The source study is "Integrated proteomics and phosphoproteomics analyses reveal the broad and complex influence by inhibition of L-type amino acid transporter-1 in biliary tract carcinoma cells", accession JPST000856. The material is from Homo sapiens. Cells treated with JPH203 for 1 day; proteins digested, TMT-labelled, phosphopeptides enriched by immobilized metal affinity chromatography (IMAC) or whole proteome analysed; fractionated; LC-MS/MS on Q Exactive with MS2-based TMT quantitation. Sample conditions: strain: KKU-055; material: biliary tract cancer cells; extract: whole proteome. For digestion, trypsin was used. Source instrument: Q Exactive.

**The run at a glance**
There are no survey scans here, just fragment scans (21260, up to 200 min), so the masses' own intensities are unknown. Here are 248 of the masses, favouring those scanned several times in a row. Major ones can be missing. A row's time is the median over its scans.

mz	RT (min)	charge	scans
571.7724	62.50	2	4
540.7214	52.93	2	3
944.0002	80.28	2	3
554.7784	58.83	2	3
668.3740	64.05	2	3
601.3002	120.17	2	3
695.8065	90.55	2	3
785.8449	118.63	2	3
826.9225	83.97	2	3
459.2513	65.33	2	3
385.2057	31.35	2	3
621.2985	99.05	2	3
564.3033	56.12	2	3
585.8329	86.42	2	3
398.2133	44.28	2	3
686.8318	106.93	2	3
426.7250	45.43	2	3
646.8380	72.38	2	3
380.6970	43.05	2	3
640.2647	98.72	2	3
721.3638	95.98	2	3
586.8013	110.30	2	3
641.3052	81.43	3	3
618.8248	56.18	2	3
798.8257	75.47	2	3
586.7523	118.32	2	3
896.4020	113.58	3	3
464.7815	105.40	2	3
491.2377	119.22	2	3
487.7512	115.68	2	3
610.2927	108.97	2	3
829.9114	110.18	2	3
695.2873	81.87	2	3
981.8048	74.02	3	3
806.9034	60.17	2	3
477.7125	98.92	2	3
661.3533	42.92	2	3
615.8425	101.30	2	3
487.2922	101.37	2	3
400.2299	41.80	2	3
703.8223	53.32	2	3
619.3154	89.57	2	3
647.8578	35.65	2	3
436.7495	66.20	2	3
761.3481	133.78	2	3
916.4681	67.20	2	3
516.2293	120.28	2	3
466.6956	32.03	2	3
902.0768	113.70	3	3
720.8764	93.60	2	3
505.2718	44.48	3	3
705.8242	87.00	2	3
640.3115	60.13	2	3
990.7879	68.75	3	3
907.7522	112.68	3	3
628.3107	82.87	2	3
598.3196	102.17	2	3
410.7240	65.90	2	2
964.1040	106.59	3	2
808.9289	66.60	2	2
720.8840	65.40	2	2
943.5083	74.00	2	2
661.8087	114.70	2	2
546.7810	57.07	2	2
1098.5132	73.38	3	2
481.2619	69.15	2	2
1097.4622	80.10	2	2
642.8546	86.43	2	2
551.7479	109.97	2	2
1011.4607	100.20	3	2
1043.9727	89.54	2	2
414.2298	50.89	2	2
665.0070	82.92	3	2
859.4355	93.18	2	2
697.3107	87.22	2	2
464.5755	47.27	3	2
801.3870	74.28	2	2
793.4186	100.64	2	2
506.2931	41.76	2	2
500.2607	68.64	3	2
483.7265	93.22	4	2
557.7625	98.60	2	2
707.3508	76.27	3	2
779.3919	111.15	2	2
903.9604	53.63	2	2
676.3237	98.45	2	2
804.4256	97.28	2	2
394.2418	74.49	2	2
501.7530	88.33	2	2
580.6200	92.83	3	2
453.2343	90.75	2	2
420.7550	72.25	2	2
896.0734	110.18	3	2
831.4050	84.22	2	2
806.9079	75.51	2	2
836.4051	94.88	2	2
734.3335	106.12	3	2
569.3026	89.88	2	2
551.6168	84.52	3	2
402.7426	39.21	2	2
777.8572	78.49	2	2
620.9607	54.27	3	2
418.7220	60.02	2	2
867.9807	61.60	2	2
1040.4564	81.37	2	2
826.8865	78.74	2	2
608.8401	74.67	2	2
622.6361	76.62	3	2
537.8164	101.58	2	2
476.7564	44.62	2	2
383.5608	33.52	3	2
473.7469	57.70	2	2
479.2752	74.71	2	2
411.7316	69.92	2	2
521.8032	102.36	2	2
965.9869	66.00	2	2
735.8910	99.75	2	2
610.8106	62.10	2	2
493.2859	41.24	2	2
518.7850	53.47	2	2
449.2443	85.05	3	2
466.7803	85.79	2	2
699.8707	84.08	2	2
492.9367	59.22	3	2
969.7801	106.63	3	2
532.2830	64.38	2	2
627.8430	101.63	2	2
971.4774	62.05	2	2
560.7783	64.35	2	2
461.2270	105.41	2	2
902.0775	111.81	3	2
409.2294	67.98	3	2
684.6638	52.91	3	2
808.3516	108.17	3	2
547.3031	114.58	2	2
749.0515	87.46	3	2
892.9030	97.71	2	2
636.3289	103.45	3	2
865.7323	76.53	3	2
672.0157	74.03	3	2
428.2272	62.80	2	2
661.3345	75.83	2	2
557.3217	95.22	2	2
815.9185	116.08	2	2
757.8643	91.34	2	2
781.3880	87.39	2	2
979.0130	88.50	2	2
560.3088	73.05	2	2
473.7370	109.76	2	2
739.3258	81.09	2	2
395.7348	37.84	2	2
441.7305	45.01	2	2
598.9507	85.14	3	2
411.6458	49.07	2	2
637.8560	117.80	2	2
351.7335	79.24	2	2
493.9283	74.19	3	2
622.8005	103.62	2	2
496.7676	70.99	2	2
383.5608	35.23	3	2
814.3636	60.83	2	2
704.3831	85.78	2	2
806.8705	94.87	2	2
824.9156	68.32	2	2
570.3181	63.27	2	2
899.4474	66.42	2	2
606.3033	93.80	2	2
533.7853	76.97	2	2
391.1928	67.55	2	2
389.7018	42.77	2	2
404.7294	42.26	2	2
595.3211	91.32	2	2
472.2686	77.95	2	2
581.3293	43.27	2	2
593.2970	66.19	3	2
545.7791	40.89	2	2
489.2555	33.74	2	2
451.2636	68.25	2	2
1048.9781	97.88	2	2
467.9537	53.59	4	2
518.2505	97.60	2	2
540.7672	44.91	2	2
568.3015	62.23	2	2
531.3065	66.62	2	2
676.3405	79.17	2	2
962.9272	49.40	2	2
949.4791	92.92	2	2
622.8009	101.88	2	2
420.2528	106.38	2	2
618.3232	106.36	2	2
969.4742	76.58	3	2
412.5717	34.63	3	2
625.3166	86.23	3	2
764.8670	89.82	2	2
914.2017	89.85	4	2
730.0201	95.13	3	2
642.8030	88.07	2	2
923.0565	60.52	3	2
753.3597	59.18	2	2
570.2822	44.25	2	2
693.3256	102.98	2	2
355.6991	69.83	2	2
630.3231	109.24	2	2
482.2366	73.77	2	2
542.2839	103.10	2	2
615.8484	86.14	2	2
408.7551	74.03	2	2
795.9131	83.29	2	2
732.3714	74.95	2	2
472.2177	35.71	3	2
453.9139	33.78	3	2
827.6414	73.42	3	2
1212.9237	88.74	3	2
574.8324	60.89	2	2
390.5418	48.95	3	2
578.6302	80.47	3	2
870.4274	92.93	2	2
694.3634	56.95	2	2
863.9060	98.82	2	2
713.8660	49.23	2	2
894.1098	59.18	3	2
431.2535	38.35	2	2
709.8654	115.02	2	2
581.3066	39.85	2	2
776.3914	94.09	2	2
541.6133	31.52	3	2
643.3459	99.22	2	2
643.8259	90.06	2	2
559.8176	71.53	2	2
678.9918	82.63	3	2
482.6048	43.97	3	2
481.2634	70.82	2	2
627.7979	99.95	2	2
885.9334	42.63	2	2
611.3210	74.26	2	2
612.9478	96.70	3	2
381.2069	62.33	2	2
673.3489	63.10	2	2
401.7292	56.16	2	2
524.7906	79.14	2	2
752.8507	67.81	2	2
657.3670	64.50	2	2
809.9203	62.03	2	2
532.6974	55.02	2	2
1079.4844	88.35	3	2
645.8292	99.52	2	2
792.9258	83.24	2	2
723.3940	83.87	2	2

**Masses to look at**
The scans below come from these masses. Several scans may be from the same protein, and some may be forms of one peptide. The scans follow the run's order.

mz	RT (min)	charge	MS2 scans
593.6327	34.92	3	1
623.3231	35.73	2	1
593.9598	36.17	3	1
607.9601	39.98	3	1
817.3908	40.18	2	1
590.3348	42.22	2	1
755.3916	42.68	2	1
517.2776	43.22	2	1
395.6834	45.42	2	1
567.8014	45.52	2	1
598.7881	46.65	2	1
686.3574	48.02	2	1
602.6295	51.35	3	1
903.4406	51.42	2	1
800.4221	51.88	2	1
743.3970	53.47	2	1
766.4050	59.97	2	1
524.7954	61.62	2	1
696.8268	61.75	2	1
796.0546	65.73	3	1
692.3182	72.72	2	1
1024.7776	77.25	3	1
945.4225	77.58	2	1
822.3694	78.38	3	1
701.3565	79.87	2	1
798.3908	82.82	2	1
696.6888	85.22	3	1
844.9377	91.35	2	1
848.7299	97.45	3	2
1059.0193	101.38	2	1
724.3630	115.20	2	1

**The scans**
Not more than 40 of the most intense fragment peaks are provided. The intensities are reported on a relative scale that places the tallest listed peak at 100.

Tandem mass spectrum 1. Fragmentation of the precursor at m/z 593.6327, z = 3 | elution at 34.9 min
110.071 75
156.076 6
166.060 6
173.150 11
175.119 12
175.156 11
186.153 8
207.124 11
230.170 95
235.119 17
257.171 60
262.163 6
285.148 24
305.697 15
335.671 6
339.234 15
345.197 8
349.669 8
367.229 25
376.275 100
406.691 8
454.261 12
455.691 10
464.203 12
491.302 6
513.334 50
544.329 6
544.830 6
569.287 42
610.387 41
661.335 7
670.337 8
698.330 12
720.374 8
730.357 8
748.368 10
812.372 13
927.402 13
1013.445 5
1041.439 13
Match: (tmt)-HSDENDGGQPHK(tmt) (99%)
Annotation: Imm-H = 110.071; PH-CO internal = 207.124; tag ion = 230.170; PH internal = 235.119; y2^2+ = 257.171; b3^2+ = 285.148; y3^2+ = 305.697; a1 = 339.234; b4^2+ = 349.669; b1 = 367.229; y1 = 376.275; b5^2+ = 406.691; b2 = 454.261; b6-NH3^2+ = 455.691; b6^2+ = 464.203; y2 = 513.334; b3 = 569.287; y3 = 610.387; a4 = 670.337; b4 = 698.330; b5 = 812.372; b6 = 927.402; a8 = 1013.445; b8 = 1041.439

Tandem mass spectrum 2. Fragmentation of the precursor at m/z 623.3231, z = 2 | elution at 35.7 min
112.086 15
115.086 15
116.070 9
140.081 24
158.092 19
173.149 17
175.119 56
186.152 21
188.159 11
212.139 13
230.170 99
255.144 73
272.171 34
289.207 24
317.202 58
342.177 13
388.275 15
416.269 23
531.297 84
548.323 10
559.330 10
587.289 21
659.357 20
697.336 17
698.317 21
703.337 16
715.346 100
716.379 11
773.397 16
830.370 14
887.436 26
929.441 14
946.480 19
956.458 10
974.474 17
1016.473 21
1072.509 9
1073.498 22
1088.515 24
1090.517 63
Match: (tmt)-SVDQGGGGSPR (99%)
Annotation: Imm-R-NH3 = 112.086; y1-NH3 = 158.092; y1 = 175.119; tag ion = 230.170; y2-NH3 = 255.144; y2 = 272.171; a1 = 289.207; b1 = 317.202; y3-NH3 = 342.177; a2 = 388.275; b2 = 416.269; b3 = 531.297; y7 = 587.289; b4 = 659.357; y8-H2O = 697.336; y8-NH3 = 698.317; y8 = 715.346; b5 = 716.379; b6 = 773.397; y9 = 830.370; b8 = 887.436; y10 = 929.441; a9 = 946.480; b9-H2O = 956.458; b9 = 974.474

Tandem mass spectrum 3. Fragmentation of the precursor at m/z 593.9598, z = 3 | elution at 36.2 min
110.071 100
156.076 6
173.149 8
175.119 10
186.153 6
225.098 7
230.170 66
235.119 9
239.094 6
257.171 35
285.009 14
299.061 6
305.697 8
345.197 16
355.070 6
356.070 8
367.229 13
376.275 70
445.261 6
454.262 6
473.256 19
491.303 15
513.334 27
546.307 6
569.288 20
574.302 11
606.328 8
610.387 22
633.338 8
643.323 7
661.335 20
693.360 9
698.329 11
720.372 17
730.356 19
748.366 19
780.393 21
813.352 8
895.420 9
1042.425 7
Relative to scan 1, this peptide measures about 0.98 Da heavier. The peaks in common include scan 1's b2, b3, b4, y1, y2, y2^2+, y3 and y3^2+. Moved by the same mass: scan 1's b5 to 813.352, b8 to 1042.425.
Match: (tmt)-HSDEN(deam)DGGQPHK(tmt) (95%)
Annotation: Imm-H = 110.071; tag ion = 230.170; PH internal = 235.119; y2^2+ = 257.171; y3^2+ = 305.697; b1 = 367.229; y1 = 376.275; b2 = 454.262; y2 = 513.334; b3 = 569.288; y3 = 610.387; b4 = 698.329; b5 = 813.352; b8 = 1042.425
Likely also present: (tmt)-DQTSSHNSSDDK(tmt), charge 3, m/z 593.62; its peaks: b2 = 473.256; y2 = 491.303; b3 = 574.302; y3 = 606.328; b4 = 661.335; y4 = 693.360; b5 = 748.366; y5 = 780.393

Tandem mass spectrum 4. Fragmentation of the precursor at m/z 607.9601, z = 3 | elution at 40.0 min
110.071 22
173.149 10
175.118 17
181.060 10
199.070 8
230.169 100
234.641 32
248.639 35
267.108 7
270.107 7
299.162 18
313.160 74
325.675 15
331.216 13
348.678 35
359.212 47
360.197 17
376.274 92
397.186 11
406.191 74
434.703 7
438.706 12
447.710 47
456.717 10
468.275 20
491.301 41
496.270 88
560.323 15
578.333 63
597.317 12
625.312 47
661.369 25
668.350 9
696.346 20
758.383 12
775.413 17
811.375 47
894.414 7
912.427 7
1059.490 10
Match: (tmt)-EHEADTANM(ox)SDK(tmt) (99%)
Annotation: Imm-H = 110.071; tag ion = 230.169; b2^2+ = 248.639; HE internal = 267.108; b3^2+ = 313.160; a1 = 331.216; b4^2+ = 348.678; b1 = 359.212; y1 = 376.274; b5-H2O^2+ = 397.186; b5^2+ = 406.191; b6-H2O^2+ = 447.710; b6^2+ = 456.717; a2 = 468.275; y2 = 491.301; b2 = 496.270; y3-H2O = 560.323; y3 = 578.333; a3 = 597.317; b3 = 625.312; y4-CH4SO = 661.369; a4 = 668.350; b4 = 696.346; y5-CH4SO = 775.413; b5 = 811.375; b6-H2O = 894.414; b6 = 912.427

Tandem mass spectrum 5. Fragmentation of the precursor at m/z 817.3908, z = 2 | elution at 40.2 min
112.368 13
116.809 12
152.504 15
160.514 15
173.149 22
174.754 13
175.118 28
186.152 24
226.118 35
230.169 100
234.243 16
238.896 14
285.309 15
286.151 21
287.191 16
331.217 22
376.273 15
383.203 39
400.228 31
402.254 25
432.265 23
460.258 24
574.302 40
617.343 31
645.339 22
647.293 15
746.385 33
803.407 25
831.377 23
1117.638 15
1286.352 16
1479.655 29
Match: (tmt)-TENATGPSSC(cam)PQR (99%)
Annotation: y1 = 175.118; PQ internal = 226.118; tag ion = 230.169; y2-NH3 = 286.151; b1 = 331.217; y3-NH3 = 383.203; y3 = 400.228; a2 = 432.265; b2 = 460.258; b3 = 574.302; a4 = 617.343; b4 = 645.339; y5 = 647.293; b5 = 746.385; b6 = 803.407; y7 = 831.377

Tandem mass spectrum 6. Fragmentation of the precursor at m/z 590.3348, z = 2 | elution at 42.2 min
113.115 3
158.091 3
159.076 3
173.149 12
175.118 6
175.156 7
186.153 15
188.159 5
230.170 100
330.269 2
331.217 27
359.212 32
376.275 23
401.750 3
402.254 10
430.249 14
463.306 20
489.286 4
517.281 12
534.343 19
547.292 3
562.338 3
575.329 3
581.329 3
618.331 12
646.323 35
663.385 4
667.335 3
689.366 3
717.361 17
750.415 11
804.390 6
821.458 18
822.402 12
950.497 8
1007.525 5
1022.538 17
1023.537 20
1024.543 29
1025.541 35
Match: (tmt)-EASEASK(tmt) (99%)
Annotation: AS internal = 159.076; tag ion = 230.170; a1 = 331.217; b1 = 359.212; y1 = 376.275; a2 = 402.254; b2 = 430.249; y2 = 463.306; a3 = 489.286; b3 = 517.281; y3 = 534.343; p-H2O^2+ = 581.329; a4 = 618.331; b4 = 646.323; y4 = 663.385; a5 = 689.366; b5 = 717.361; y5 = 750.415; b6 = 804.390; y6 = 821.458

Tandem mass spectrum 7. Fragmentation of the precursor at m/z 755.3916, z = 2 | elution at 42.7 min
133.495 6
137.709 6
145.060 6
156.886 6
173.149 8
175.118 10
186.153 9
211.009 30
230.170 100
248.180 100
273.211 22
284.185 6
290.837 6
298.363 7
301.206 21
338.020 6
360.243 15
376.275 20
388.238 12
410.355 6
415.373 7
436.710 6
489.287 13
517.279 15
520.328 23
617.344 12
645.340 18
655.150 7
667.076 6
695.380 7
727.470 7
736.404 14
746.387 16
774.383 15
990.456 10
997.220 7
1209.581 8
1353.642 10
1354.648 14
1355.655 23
Match: (tmt)-ASEQESEGSK(tmt) (99%)
Annotation: tag ion = 230.170; a1 = 273.211; b1 = 301.206; a2 = 360.243; y1 = 376.275; b2 = 388.238; a3 = 489.287; b3 = 517.279; y3 = 520.328; a4 = 617.344; b4 = 645.340; y5 = 736.404; p-H2O^2+ = 746.387; b5 = 774.383; b7 = 990.456; y9 = 1209.581

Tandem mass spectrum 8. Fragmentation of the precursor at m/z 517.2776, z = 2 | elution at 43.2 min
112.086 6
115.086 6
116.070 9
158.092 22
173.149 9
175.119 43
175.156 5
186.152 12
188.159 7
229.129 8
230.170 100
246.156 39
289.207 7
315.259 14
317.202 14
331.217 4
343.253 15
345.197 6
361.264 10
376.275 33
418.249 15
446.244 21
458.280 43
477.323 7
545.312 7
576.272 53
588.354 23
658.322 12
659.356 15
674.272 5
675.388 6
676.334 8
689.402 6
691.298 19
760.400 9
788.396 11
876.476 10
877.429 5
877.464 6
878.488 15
Match: (tmt)-LN(deam)SNEAR (99%)
Annotation: Imm-R-NH3 = 112.086; y1-NH3 = 158.092; y1 = 175.119; y2-NH3 = 229.129; tag ion = 230.170; y2 = 246.156; a1 = 315.259; b1 = 343.253; b2 = 458.280; b3 = 545.312; y5 = 576.272; b4 = 659.356; y6-NH3 = 674.272; y6 = 691.298; a5 = 760.400; b5 = 788.396

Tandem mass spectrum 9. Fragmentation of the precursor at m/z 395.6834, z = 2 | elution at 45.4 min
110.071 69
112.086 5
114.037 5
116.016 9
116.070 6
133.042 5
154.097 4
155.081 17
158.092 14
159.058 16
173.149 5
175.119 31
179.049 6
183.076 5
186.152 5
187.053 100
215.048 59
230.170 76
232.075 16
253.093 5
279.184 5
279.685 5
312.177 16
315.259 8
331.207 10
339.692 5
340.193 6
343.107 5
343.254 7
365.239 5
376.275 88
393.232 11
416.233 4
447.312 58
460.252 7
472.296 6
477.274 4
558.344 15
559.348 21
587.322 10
Match: no confident match

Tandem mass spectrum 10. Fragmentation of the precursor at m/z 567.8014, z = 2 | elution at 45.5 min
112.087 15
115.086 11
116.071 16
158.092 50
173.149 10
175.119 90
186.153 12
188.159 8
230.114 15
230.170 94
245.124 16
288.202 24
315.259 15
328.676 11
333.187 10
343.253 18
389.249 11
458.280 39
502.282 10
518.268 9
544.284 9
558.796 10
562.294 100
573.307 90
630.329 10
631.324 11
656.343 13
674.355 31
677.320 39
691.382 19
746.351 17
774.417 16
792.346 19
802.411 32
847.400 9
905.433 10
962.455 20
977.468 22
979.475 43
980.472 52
Match: (tmt)-LDDTQASR (99%)
Annotation: Imm-R-NH3 = 112.087; y1-NH3 = 158.092; y1 = 175.119; TQ internal = 230.114; tag ion = 230.170; y2-NH3 = 245.124; a1 = 315.259; y3 = 333.187; b1 = 343.253; b2 = 458.280; y5-H2O = 544.284; p-H2O^2+ = 558.796; y5 = 562.294; b3 = 573.307; b4-H2O = 656.343; b4 = 674.355; y6 = 677.320; a5 = 774.417; y7 = 792.346; b5 = 802.411

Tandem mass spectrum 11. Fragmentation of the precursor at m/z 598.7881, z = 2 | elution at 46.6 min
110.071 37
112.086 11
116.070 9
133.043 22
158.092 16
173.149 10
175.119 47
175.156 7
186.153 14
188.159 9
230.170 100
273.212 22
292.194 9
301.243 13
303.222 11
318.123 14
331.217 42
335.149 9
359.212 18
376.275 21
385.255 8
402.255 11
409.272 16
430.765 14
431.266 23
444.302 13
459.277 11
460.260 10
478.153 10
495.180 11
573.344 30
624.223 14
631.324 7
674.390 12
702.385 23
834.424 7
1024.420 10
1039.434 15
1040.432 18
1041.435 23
Match: (tmt)-TIEEC(cam)C(cam)R (90%)
Annotation: Imm-R-NH3 = 112.086; Imm-C(cam) = 133.043; y1-NH3 = 158.092; y1 = 175.119; tag ion = 230.170; a1 = 303.222; y2-NH3 = 318.123; b1 = 331.217; y2 = 335.149; b2 = 444.302; y3-NH3 = 478.153; y3 = 495.180; b3 = 573.344; y4 = 624.223; a4 = 674.390; b4 = 702.385

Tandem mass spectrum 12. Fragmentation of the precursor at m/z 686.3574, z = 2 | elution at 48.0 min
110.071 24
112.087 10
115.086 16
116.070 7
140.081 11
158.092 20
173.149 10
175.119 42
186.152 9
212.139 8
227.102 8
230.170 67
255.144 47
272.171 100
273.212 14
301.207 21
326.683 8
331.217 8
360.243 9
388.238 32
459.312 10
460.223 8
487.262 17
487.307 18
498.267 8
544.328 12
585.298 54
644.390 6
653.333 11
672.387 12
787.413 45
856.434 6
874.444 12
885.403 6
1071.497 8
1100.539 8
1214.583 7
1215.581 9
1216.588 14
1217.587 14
Match: (tmt)-ASVGQDSPEPR (99%)
Annotation: Imm-R-NH3 = 112.087; y1-NH3 = 158.092; y1 = 175.119; PE internal = 227.102; tag ion = 230.170; y2-NH3 = 255.144; y2 = 272.171; a1 = 273.212; b1 = 301.207; a2 = 360.243; b2 = 388.238; a3 = 459.312; b3 = 487.307; y4 = 498.267; b4 = 544.328; y5 = 585.298; a5 = 644.390; b5 = 672.387; b6 = 787.413; b7-H2O = 856.434; b7 = 874.444; y8 = 885.403; y10 = 1071.497; b9 = 1100.539

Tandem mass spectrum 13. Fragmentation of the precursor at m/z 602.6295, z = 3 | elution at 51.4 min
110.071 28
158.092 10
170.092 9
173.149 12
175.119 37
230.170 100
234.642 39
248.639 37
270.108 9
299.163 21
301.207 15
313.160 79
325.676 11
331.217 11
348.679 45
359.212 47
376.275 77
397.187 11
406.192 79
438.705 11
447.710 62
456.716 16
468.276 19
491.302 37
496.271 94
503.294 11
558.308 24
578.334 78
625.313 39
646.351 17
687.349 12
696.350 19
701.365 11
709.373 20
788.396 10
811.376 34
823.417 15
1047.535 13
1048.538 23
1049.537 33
Against scan 4, the neutral mass is about 15.99 Da lighter. The peaks in common include that scan's b4, b4^2+, b5, b5^2+, b6^2+, y1, y2 and y3.
Match: (tmt)-EHEADTANMSDK(tmt) (99%)
Annotation: Imm-H = 110.071; tag ion = 230.170; b2^2+ = 248.639; b3^2+ = 313.160; a1 = 331.217; b4^2+ = 348.679; b1 = 359.212; y1 = 376.275; b5-H2O^2+ = 397.187; b5^2+ = 406.192; b6-H2O^2+ = 447.710; b6^2+ = 456.716; a2 = 468.276; y2 = 491.302; b2 = 496.271; y3 = 578.334; b3 = 625.313; b4 = 696.350; y4 = 709.373; b5 = 811.376; y5 = 823.417

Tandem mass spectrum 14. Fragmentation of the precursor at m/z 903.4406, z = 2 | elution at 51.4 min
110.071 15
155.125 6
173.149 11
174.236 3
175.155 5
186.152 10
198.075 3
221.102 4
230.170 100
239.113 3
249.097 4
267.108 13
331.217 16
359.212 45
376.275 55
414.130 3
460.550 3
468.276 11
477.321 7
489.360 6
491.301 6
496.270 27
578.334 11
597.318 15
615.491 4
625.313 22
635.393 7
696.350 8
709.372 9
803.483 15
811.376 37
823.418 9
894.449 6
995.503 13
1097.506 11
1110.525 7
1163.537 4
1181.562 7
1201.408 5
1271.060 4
Same neutral mass as scan 13, at another charge and at about the same time. Recurring here: that scan's b3, b4, b5, y1, y2, y3, y4 and y5.
Match: (tmt)-EHEADTANMSDK(tmt) (99%)
Annotation: Imm-H = 110.071; tag ion = 230.170; HE-CO internal = 239.113; HE-H2O internal = 249.097; HE internal = 267.108; a1 = 331.217; b1 = 359.212; y1 = 376.275; a2 = 468.276; y2 = 491.301; b2 = 496.270; y3 = 578.334; a3 = 597.318; b3 = 625.313; b4 = 696.350; y4 = 709.372; b5 = 811.376; y5 = 823.418; y6 = 894.449; y7 = 995.503; b8 = 1097.506; y8 = 1110.525; y9 = 1181.562

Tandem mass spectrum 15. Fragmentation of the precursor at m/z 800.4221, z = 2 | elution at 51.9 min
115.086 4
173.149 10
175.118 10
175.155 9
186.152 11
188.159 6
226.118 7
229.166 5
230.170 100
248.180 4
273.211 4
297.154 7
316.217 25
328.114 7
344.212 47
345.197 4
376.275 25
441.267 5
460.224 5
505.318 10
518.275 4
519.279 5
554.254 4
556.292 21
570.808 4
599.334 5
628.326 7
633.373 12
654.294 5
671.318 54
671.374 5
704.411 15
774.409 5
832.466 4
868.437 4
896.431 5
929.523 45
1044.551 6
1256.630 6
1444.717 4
Match: (tmt)-NPDDPQAQEK(tmt) (99%)
Annotation: PQ internal = 226.118; tag ion = 230.170; PQA internal = 297.154; a1 = 316.217; PDD internal = 328.114; b1 = 344.212; y1 = 376.275; b2 = 441.267; y2 = 505.318; PQAQE internal = 554.254; b3 = 556.292; y3 = 633.373; b4-NH3 = 654.294; b4 = 671.318; y4 = 704.411; y5 = 832.466; a6 = 868.437; b6 = 896.431; y6 = 929.523; y7 = 1044.551; y9 = 1256.630

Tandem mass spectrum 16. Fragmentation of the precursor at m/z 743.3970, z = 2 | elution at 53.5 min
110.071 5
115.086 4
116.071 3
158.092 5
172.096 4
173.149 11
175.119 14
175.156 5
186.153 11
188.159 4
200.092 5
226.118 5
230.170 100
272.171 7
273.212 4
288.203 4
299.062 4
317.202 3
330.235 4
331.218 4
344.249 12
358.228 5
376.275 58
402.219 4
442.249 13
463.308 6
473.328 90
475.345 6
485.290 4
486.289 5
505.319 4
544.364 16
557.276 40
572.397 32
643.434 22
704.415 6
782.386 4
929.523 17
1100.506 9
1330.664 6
Relative to scan 15, the neutral mass is about 114.05 Da lighter. The peaks in common include that scan's y1, y2, y4 and y6. Shifted by that mass: that scan's b3 to 442.249 (b2 here), b4 to 557.276 (b3 here), b6 to 782.386 (b5 here).
Match: (tmt)-PDDPQAQEK(tmt) (90%)
Annotation: tag ion = 230.170; y1 = 376.275; b2 = 442.249; y2 = 505.319; b3 = 557.276; y4 = 704.415; b5 = 782.386; y6 = 929.523

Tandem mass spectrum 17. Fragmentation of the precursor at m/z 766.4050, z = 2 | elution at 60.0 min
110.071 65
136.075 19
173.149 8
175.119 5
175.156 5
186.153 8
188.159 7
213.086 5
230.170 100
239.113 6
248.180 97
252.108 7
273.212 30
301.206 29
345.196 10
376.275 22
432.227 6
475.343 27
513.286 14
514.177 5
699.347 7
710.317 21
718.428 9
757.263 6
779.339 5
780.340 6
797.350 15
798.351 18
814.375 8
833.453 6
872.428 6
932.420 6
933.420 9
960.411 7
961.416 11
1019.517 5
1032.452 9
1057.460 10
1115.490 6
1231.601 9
Match: (tmt)-APDADDQDVK(tmt) (99%)
Annotation: tag ion = 230.170; a1 = 273.212; b1 = 301.206; y1 = 376.275; y2 = 475.343; b3 = 513.286; PDADD internal = 514.177; b5 = 699.347; y4 = 718.428; b6 = 814.375; y5 = 833.453; y7 = 1019.517; b8 = 1057.460; y9 = 1231.601

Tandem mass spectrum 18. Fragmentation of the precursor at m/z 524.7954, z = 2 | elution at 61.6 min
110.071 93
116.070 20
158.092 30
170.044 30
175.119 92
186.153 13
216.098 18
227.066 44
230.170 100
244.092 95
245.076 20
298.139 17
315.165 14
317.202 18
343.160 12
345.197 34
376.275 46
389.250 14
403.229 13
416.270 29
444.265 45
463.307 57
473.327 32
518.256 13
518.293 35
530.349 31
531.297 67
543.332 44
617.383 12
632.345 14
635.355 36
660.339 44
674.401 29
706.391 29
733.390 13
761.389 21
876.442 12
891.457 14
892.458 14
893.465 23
Match: (tmt)-SVDETLR (99%)
Annotation: y1-NH3 = 158.092; y1 = 175.119; tag ion = 230.170; b1 = 317.202; y3 = 389.250; b2 = 416.270; y4 = 518.293; b3 = 531.297; a4 = 632.345; b4 = 660.339; a5 = 733.390; b5 = 761.389

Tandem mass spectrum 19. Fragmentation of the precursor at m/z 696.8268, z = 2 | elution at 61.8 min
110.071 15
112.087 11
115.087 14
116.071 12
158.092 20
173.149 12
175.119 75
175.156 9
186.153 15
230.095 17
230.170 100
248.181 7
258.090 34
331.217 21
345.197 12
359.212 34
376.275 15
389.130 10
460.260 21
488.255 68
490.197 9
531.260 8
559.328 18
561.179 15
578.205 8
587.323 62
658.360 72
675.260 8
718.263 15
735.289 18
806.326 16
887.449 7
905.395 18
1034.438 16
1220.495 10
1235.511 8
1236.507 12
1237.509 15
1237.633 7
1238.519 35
Match: (tmt)-EEVAPC(cam)MGDR (99%)
Annotation: Imm-R-NH3 = 112.087; y1-NH3 = 158.092; y1 = 175.119; PC(cam)-CO internal = 230.095; tag ion = 230.170; PC(cam) internal = 258.090; a1 = 331.217; b1 = 359.212; PC(cam)M internal = 389.130; a2 = 460.260; b2 = 488.255; a3 = 559.328; PC(cam)MGD internal = 561.179; b3 = 587.323; b4 = 658.360; y6-NH3 = 718.263; y6 = 735.289; y7 = 806.326; y8 = 905.395; y9 = 1034.438

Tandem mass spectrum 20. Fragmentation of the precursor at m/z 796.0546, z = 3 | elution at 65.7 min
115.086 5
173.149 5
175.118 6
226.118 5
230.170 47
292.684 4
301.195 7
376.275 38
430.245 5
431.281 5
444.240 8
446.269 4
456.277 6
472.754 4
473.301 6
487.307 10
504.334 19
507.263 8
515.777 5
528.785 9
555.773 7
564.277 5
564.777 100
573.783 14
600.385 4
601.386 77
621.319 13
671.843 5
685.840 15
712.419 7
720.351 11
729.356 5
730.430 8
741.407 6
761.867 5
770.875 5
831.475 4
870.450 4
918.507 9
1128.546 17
Match: (tmt)-SRPTSEGS(ph)DIESTEPQK(tmt) (99%)
Annotation: PQ internal = 226.118; tag ion = 230.170; y3-NH3^2+ = 292.684; y3^2+ = 301.195; y1 = 376.275; b6^2+ = 444.240; b2-NH3 = 456.277; b7^2+ = 472.754; b2 = 473.301; y2-NH3 = 487.307; y2 = 504.334; b8-H3PO4^2+ = 507.263; b9-H3PO4^2+ = 564.777; y3 = 601.386; b10-H3PO4^2+ = 621.319; b11-H3PO4^2+ = 685.840; y4-H2O = 712.419; b12-H3PO4^2+ = 729.356; y4 = 730.430; b5-NH3 = 741.407; y5 = 831.475; b6-NH3 = 870.450; y6 = 918.507; b9-H3PO4 = 1128.546

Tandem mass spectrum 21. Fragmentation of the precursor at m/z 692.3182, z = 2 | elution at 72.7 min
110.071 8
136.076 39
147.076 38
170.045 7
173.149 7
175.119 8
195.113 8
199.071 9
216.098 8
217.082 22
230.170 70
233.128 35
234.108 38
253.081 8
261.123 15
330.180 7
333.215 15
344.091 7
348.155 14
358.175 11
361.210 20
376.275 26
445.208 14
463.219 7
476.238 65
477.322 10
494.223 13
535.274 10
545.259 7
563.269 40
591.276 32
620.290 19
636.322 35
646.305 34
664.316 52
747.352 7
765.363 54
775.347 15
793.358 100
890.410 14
Match: (tmt)-MDSTEPPYSQ (99%)
Annotation: Imm-Y = 136.076; y1 = 147.076; PP internal = 195.113; y2-H2O = 216.098; y2-NH3 = 217.082; tag ion = 230.170; PY-CO internal = 233.128; y2 = 234.108; PY internal = 261.123; a1 = 333.215; PYS internal = 348.155; PPY internal = 358.175; b1 = 361.210; PPYS internal = 445.208; b2 = 476.238; y4 = 494.223; a3 = 535.274; b3-H2O = 545.259; b3 = 563.269; y5 = 591.276; a4 = 636.322; b4-H2O = 646.305; b4 = 664.316; a5 = 765.363; b5-H2O = 775.347; b5 = 793.358; b6 = 890.410

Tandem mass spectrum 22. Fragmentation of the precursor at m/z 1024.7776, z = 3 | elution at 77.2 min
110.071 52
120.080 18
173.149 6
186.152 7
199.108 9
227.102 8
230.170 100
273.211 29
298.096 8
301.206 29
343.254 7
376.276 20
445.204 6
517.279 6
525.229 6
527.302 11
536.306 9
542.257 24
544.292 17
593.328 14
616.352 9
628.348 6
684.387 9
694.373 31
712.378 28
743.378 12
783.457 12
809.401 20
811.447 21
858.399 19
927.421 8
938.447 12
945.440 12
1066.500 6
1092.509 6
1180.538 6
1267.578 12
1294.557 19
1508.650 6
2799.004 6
Match: (tmt)-APETDDSFSDVDC(cam)HSNQEDTGC(cam)K(tmt) (99%)
Annotation: Imm-H = 110.071; Imm-F = 120.080; PE-CO internal = 199.108; PE internal = 227.102; tag ion = 230.170; a1 = 273.211; C(cam)H internal = 298.096; b1 = 301.206; y1 = 376.276; b3 = 527.302; y2 = 536.306; y3 = 593.328; b4 = 628.348; y4 = 694.373; b5 = 743.378; y5 = 809.401; b6 = 858.399; b7-H2O = 927.421; y6 = 938.447; b7 = 945.440; y7 = 1066.500; b8 = 1092.509; y8 = 1180.538; y9 = 1267.578; b10 = 1294.557; b12 = 1508.650

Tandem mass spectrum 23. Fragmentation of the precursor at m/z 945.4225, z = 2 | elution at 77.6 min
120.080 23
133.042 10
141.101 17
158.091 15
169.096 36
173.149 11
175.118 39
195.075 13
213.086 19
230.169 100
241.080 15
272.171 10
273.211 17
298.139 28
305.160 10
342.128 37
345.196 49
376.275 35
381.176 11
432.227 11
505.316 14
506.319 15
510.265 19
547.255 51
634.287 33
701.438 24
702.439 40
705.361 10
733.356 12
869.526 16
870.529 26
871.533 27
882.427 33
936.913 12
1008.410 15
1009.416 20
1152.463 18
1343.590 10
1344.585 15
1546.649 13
Match: (tmt)-DSDSVC(cam)DSGVETSFR (99%)
Annotation: Imm-F = 120.080; Imm-C(cam) = 133.042; y1-NH3 = 158.091; y1 = 175.118; tag ion = 230.169; y2-NH3 = 305.160; b1 = 345.196; b2 = 432.227; y4 = 510.265; b3 = 547.255; b4 = 634.287; a5 = 705.361; b5 = 733.356; y8 = 882.427; p-NH3^2+ = 936.913; b7 = 1008.410; b9 = 1152.463; y12 = 1343.590; y12 iso1 = 1344.585

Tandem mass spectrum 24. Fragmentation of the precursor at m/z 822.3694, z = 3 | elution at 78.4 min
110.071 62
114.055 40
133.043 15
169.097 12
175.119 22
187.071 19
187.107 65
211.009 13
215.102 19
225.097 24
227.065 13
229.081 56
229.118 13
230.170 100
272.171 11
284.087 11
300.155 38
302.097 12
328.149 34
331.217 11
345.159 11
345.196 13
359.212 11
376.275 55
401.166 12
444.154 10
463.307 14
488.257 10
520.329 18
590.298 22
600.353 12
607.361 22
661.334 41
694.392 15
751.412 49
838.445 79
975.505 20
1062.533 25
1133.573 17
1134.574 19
Match: (ac)-ADVEDGEETC(cam)ALASHSGSSGSK(tmt) (99%)
Annotation: Imm-H = 110.071; b1 = 114.055; Imm-C(cam) = 133.043; GE internal = 187.071; DV-CO internal = 187.107; DV internal = 215.102; SH internal = 225.097; b2 = 229.081; VE internal = 229.118; tag ion = 230.170; EDG-H2O internal = 284.087; a3 = 300.155; EDG internal = 302.097; b3 = 328.149; C(cam)AL internal = 345.159; y1 = 376.275; VEDG internal = 401.166; y2 = 463.307; y8^2+ = 488.257; y3 = 520.329; y4 = 607.361; y5 = 694.392; y6 = 751.412; y7 = 838.445; y8 = 975.505; y9 = 1062.533; y10 = 1133.573; y10 iso1 = 1134.574

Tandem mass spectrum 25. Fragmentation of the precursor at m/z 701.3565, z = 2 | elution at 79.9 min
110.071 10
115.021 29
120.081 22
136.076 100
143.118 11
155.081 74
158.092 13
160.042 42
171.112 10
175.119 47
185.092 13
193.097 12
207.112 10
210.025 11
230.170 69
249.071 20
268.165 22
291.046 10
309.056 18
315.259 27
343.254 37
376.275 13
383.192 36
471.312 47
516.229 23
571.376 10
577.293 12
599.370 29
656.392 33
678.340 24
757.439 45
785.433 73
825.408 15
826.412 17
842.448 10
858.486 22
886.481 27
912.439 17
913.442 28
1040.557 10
Match: (tmt)-IQQGETPGLDD (99%)
Annotation: tag ion = 230.170; y2 = 249.071; PGL internal = 268.165; a1 = 315.259; b1 = 343.254; PGLD internal = 383.192; b2 = 471.312; y5 = 516.229; a3 = 571.376; b3 = 599.370; b4 = 656.392; a5 = 757.439; b5 = 785.433; a6 = 858.486; b6 = 886.481; b8 = 1040.557

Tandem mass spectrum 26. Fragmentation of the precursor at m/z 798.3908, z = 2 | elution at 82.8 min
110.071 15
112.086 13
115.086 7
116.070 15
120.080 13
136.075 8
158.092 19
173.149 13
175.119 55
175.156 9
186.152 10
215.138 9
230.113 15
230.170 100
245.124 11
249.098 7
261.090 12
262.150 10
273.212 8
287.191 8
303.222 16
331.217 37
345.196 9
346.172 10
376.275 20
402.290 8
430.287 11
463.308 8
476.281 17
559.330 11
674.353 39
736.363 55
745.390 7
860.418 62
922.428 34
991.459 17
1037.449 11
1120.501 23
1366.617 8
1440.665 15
Match: (tmt)-TVEDADMELTSR (99%)
Annotation: Imm-R-NH3 = 112.086; y1-NH3 = 158.092; y1 = 175.119; LT internal = 215.138; tag ion = 230.170; y2-NH3 = 245.124; ME internal = 261.090; y2 = 262.150; a1 = 303.222; b1 = 331.217; y3-NH3 = 346.172; a2 = 402.290; b2 = 430.287; y4 = 476.281; b3 = 559.330; b4 = 674.353; y6 = 736.363; b5 = 745.390; b6 = 860.418; y8 = 922.428; b7 = 991.459; y9 = 1037.449; b8 = 1120.501

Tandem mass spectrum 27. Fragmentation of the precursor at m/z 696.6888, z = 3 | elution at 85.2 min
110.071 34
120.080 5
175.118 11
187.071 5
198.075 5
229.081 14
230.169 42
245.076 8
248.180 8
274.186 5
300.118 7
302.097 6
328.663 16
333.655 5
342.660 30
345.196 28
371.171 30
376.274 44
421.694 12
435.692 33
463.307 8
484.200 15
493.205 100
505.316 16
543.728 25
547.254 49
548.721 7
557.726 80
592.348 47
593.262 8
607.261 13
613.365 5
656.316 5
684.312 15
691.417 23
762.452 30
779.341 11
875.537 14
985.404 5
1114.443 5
Match: (tmt)-N(deam)SDHGEDEVIAVSEK(tmt) (99%)
Annotation: Imm-H = 110.071; GE internal = 187.071; tag ion = 230.169; ED internal = 245.076; GED internal = 302.097; b4-H2O^2+ = 333.655; b4^2+ = 342.660; b1 = 345.196; b5^2+ = 371.171; y1 = 376.274; b6^2+ = 435.692; b7-H2O^2+ = 484.200; b7^2+ = 493.205; y2 = 505.316; b3 = 547.254; b8-H2O^2+ = 548.721; b8^2+ = 557.726; y3 = 592.348; b9^2+ = 607.261; a4 = 656.316; b4 = 684.312; y4 = 691.417; y5 = 762.452; y6 = 875.537; b7 = 985.404; b8 = 1114.443

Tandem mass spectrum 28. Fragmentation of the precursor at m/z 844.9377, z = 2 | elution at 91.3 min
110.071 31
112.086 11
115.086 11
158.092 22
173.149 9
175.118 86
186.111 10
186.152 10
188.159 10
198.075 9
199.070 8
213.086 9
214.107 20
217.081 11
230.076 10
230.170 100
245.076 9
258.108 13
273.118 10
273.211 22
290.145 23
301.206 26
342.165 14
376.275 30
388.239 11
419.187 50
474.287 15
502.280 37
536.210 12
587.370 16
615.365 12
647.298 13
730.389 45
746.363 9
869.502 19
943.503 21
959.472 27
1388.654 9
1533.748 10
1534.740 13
Match: (tmt)-ASNIDNVVLDEDR (99%)
Annotation: Imm-R-NH3 = 112.086; y1-NH3 = 158.092; y1 = 175.118; DE-CO internal = 217.081; DN internal = 230.076; tag ion = 230.170; DE internal = 245.076; y2-NH3 = 273.118; a1 = 273.211; y2 = 290.145; b1 = 301.206; b2 = 388.239; y3 = 419.187; a3 = 474.287; b3 = 502.280; a4 = 587.370; b4 = 615.365; y5 = 647.298; b5 = 730.389; y6 = 746.363; b7 = 943.503; y8 = 959.472; y12 = 1388.654

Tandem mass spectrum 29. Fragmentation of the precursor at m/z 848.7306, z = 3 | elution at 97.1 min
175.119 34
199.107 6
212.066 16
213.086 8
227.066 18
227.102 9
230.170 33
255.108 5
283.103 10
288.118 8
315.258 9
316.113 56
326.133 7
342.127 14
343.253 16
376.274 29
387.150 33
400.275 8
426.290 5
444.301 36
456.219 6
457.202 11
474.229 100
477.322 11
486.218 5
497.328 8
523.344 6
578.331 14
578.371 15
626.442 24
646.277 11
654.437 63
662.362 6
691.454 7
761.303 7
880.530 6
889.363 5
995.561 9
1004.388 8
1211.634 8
Match: (tmt)-LTPLPEDNSMNVDQDGDPSDR (99%)
Annotation: y1 = 175.119; TP internal = 199.107; DP internal = 213.086; PE internal = 227.102; tag ion = 230.170; a1 = 315.258; PED internal = 342.127; b1 = 343.253; b2-H2O = 426.290; b2 = 444.301; y4-H2O = 456.219; y4-NH3 = 457.202; y4 = 474.229; b3-H2O = 523.344; a4 = 626.442; y6 = 646.277; b4 = 654.437; y7 = 761.303; b6 = 880.530; y8 = 889.363; b7 = 995.561; y9 = 1004.388

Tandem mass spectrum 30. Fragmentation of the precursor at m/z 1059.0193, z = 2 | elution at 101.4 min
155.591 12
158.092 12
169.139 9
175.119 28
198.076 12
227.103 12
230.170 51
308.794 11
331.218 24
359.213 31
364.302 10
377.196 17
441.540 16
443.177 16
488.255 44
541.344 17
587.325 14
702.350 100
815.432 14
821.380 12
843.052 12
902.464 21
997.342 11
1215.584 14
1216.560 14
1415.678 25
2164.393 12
Match: (tmt)-EEVDLSPAPESEVEAMR (99%)
Annotation: y1-NH3 = 158.092; y1 = 175.119; PE internal = 227.103; tag ion = 230.170; a1 = 331.218; b1 = 359.213; y3 = 377.196; PESE internal = 443.177; b2 = 488.255; b3 = 587.325; b4 = 702.350; b5 = 815.432; y7 = 821.380; b6 = 902.464; y13 = 1415.678

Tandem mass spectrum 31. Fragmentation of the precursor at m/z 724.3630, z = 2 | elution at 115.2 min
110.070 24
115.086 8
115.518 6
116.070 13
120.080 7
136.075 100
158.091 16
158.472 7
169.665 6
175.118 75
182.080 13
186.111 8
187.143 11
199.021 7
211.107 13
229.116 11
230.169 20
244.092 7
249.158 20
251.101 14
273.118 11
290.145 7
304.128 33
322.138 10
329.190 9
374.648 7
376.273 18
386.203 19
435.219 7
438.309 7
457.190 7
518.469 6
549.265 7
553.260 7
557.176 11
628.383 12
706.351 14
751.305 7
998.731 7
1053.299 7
Match: unassigned

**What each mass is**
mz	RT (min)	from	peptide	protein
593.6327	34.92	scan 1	(tmt)-HSDENDGGQPHK(tmt)	NCBP1
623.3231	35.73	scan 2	(tmt)-SVDQGGGGSPR	USP24
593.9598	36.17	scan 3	(tmt)-HSDEN(deam)DGGQPHK(tmt)	NCBP1
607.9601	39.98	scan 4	(tmt)-EHEADTANM(ox)SDK(tmt)	NAA15
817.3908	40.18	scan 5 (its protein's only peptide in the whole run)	(tmt)-TENATGPSSC(cam)PQR	PHF12 (rests on one peptide)
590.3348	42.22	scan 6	(tmt)-EASEASK(tmt)	LARP7
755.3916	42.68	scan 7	(tmt)-ASEQESEGSK(tmt)	ARID5B
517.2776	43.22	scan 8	(tmt)-LN(deam)SNEAR	PRKDC
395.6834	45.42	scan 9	no label	-
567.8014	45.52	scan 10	(tmt)-LDDTQASR	THOC1
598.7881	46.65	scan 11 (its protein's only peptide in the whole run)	(tmt)-TIEEC(cam)C(cam)R	TRIM55 (rests on one peptide)
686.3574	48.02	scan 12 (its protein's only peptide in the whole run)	(tmt)-ASVGQDSPEPR	PLXDC2 (rests on one peptide)
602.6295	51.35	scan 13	(tmt)-EHEADTANMSDK(tmt)	NAA15
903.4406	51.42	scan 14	(tmt)-EHEADTANMSDK(tmt)	NAA15
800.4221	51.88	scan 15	(tmt)-NPDDPQAQEK(tmt)	DNAJB11
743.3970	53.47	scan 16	(tmt)-PDDPQAQEK(tmt)	DNAJB11
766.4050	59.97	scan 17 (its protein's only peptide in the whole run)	(tmt)-APDADDQDVK(tmt)	ZNF830 (rests on one peptide)
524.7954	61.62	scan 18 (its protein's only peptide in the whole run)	(tmt)-SVDETLR	PRDX1 (or a close relative) (rests on one peptide)
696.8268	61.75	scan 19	(tmt)-EEVAPC(cam)MGDR	SPAG5
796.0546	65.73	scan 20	(tmt)-SRPTSEGS(ph)DIESTEPQK(tmt)	LARP7
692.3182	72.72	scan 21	(tmt)-MDSTEPPYSQ	EEF1A1 (or a close relative)
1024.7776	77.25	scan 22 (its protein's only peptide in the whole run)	(tmt)-APETDDSFSDVDC(cam)HSNQEDTGC(cam)K(tmt)	PMS2CL (rests on one peptide)
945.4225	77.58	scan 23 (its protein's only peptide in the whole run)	(tmt)-DSDSVC(cam)DSGVETSFR	NFKB1 (rests on one peptide)
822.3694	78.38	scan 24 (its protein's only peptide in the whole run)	(ac)-ADVEDGEETC(cam)ALASHSGSSGSK(tmt)	RNF7 (rests on one peptide)
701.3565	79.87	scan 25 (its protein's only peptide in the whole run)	(tmt)-IQQGETPGLDD	ZNF143 (rests on one peptide)
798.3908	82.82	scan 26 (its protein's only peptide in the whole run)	(tmt)-TVEDADMELTSR	ANAPC5 (rests on one peptide)
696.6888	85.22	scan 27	(tmt)-N(deam)SDHGEDEVIAVSEK(tmt)	ARID5B
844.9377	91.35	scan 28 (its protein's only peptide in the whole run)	(tmt)-ASNIDNVVLDEDR	SUPT5H (rests on one peptide)
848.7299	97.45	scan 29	(tmt)-LTPLPEDNSMNVDQDGDPSDR	PRKDC
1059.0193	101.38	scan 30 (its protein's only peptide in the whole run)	(tmt)-EEVDLSPAPESEVEAMR	AAR2 (rests on one peptide)
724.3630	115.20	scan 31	no label	-

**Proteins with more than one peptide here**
- Scans 6 and 20: 2 peptides of La-related protein 7 (LARP7, Q4G0J3). These scans cover residues 254-270 and 323-329 of its 582 residues.
- Scans 7 and 27: 2 peptides of AT-rich interactive domain-containing protein 5B (ARID5B, Q14865). These scans cover residues 87-101 and 1046-1055 of its 1188 residues.
- Scans 8 and 29: 2 peptides of DNA-dependent protein kinase catalytic subunit (PRKDC, P78527). These scans cover residues 3197-3217 and 3456-3462 of its 4128 residues.
- Scans 15 and 16: 2 peptides of DnaJ homolog subfamily B member 11 (DNAJB11, Q9UBS4). These scans cover residues 57-66 of its 358 residues.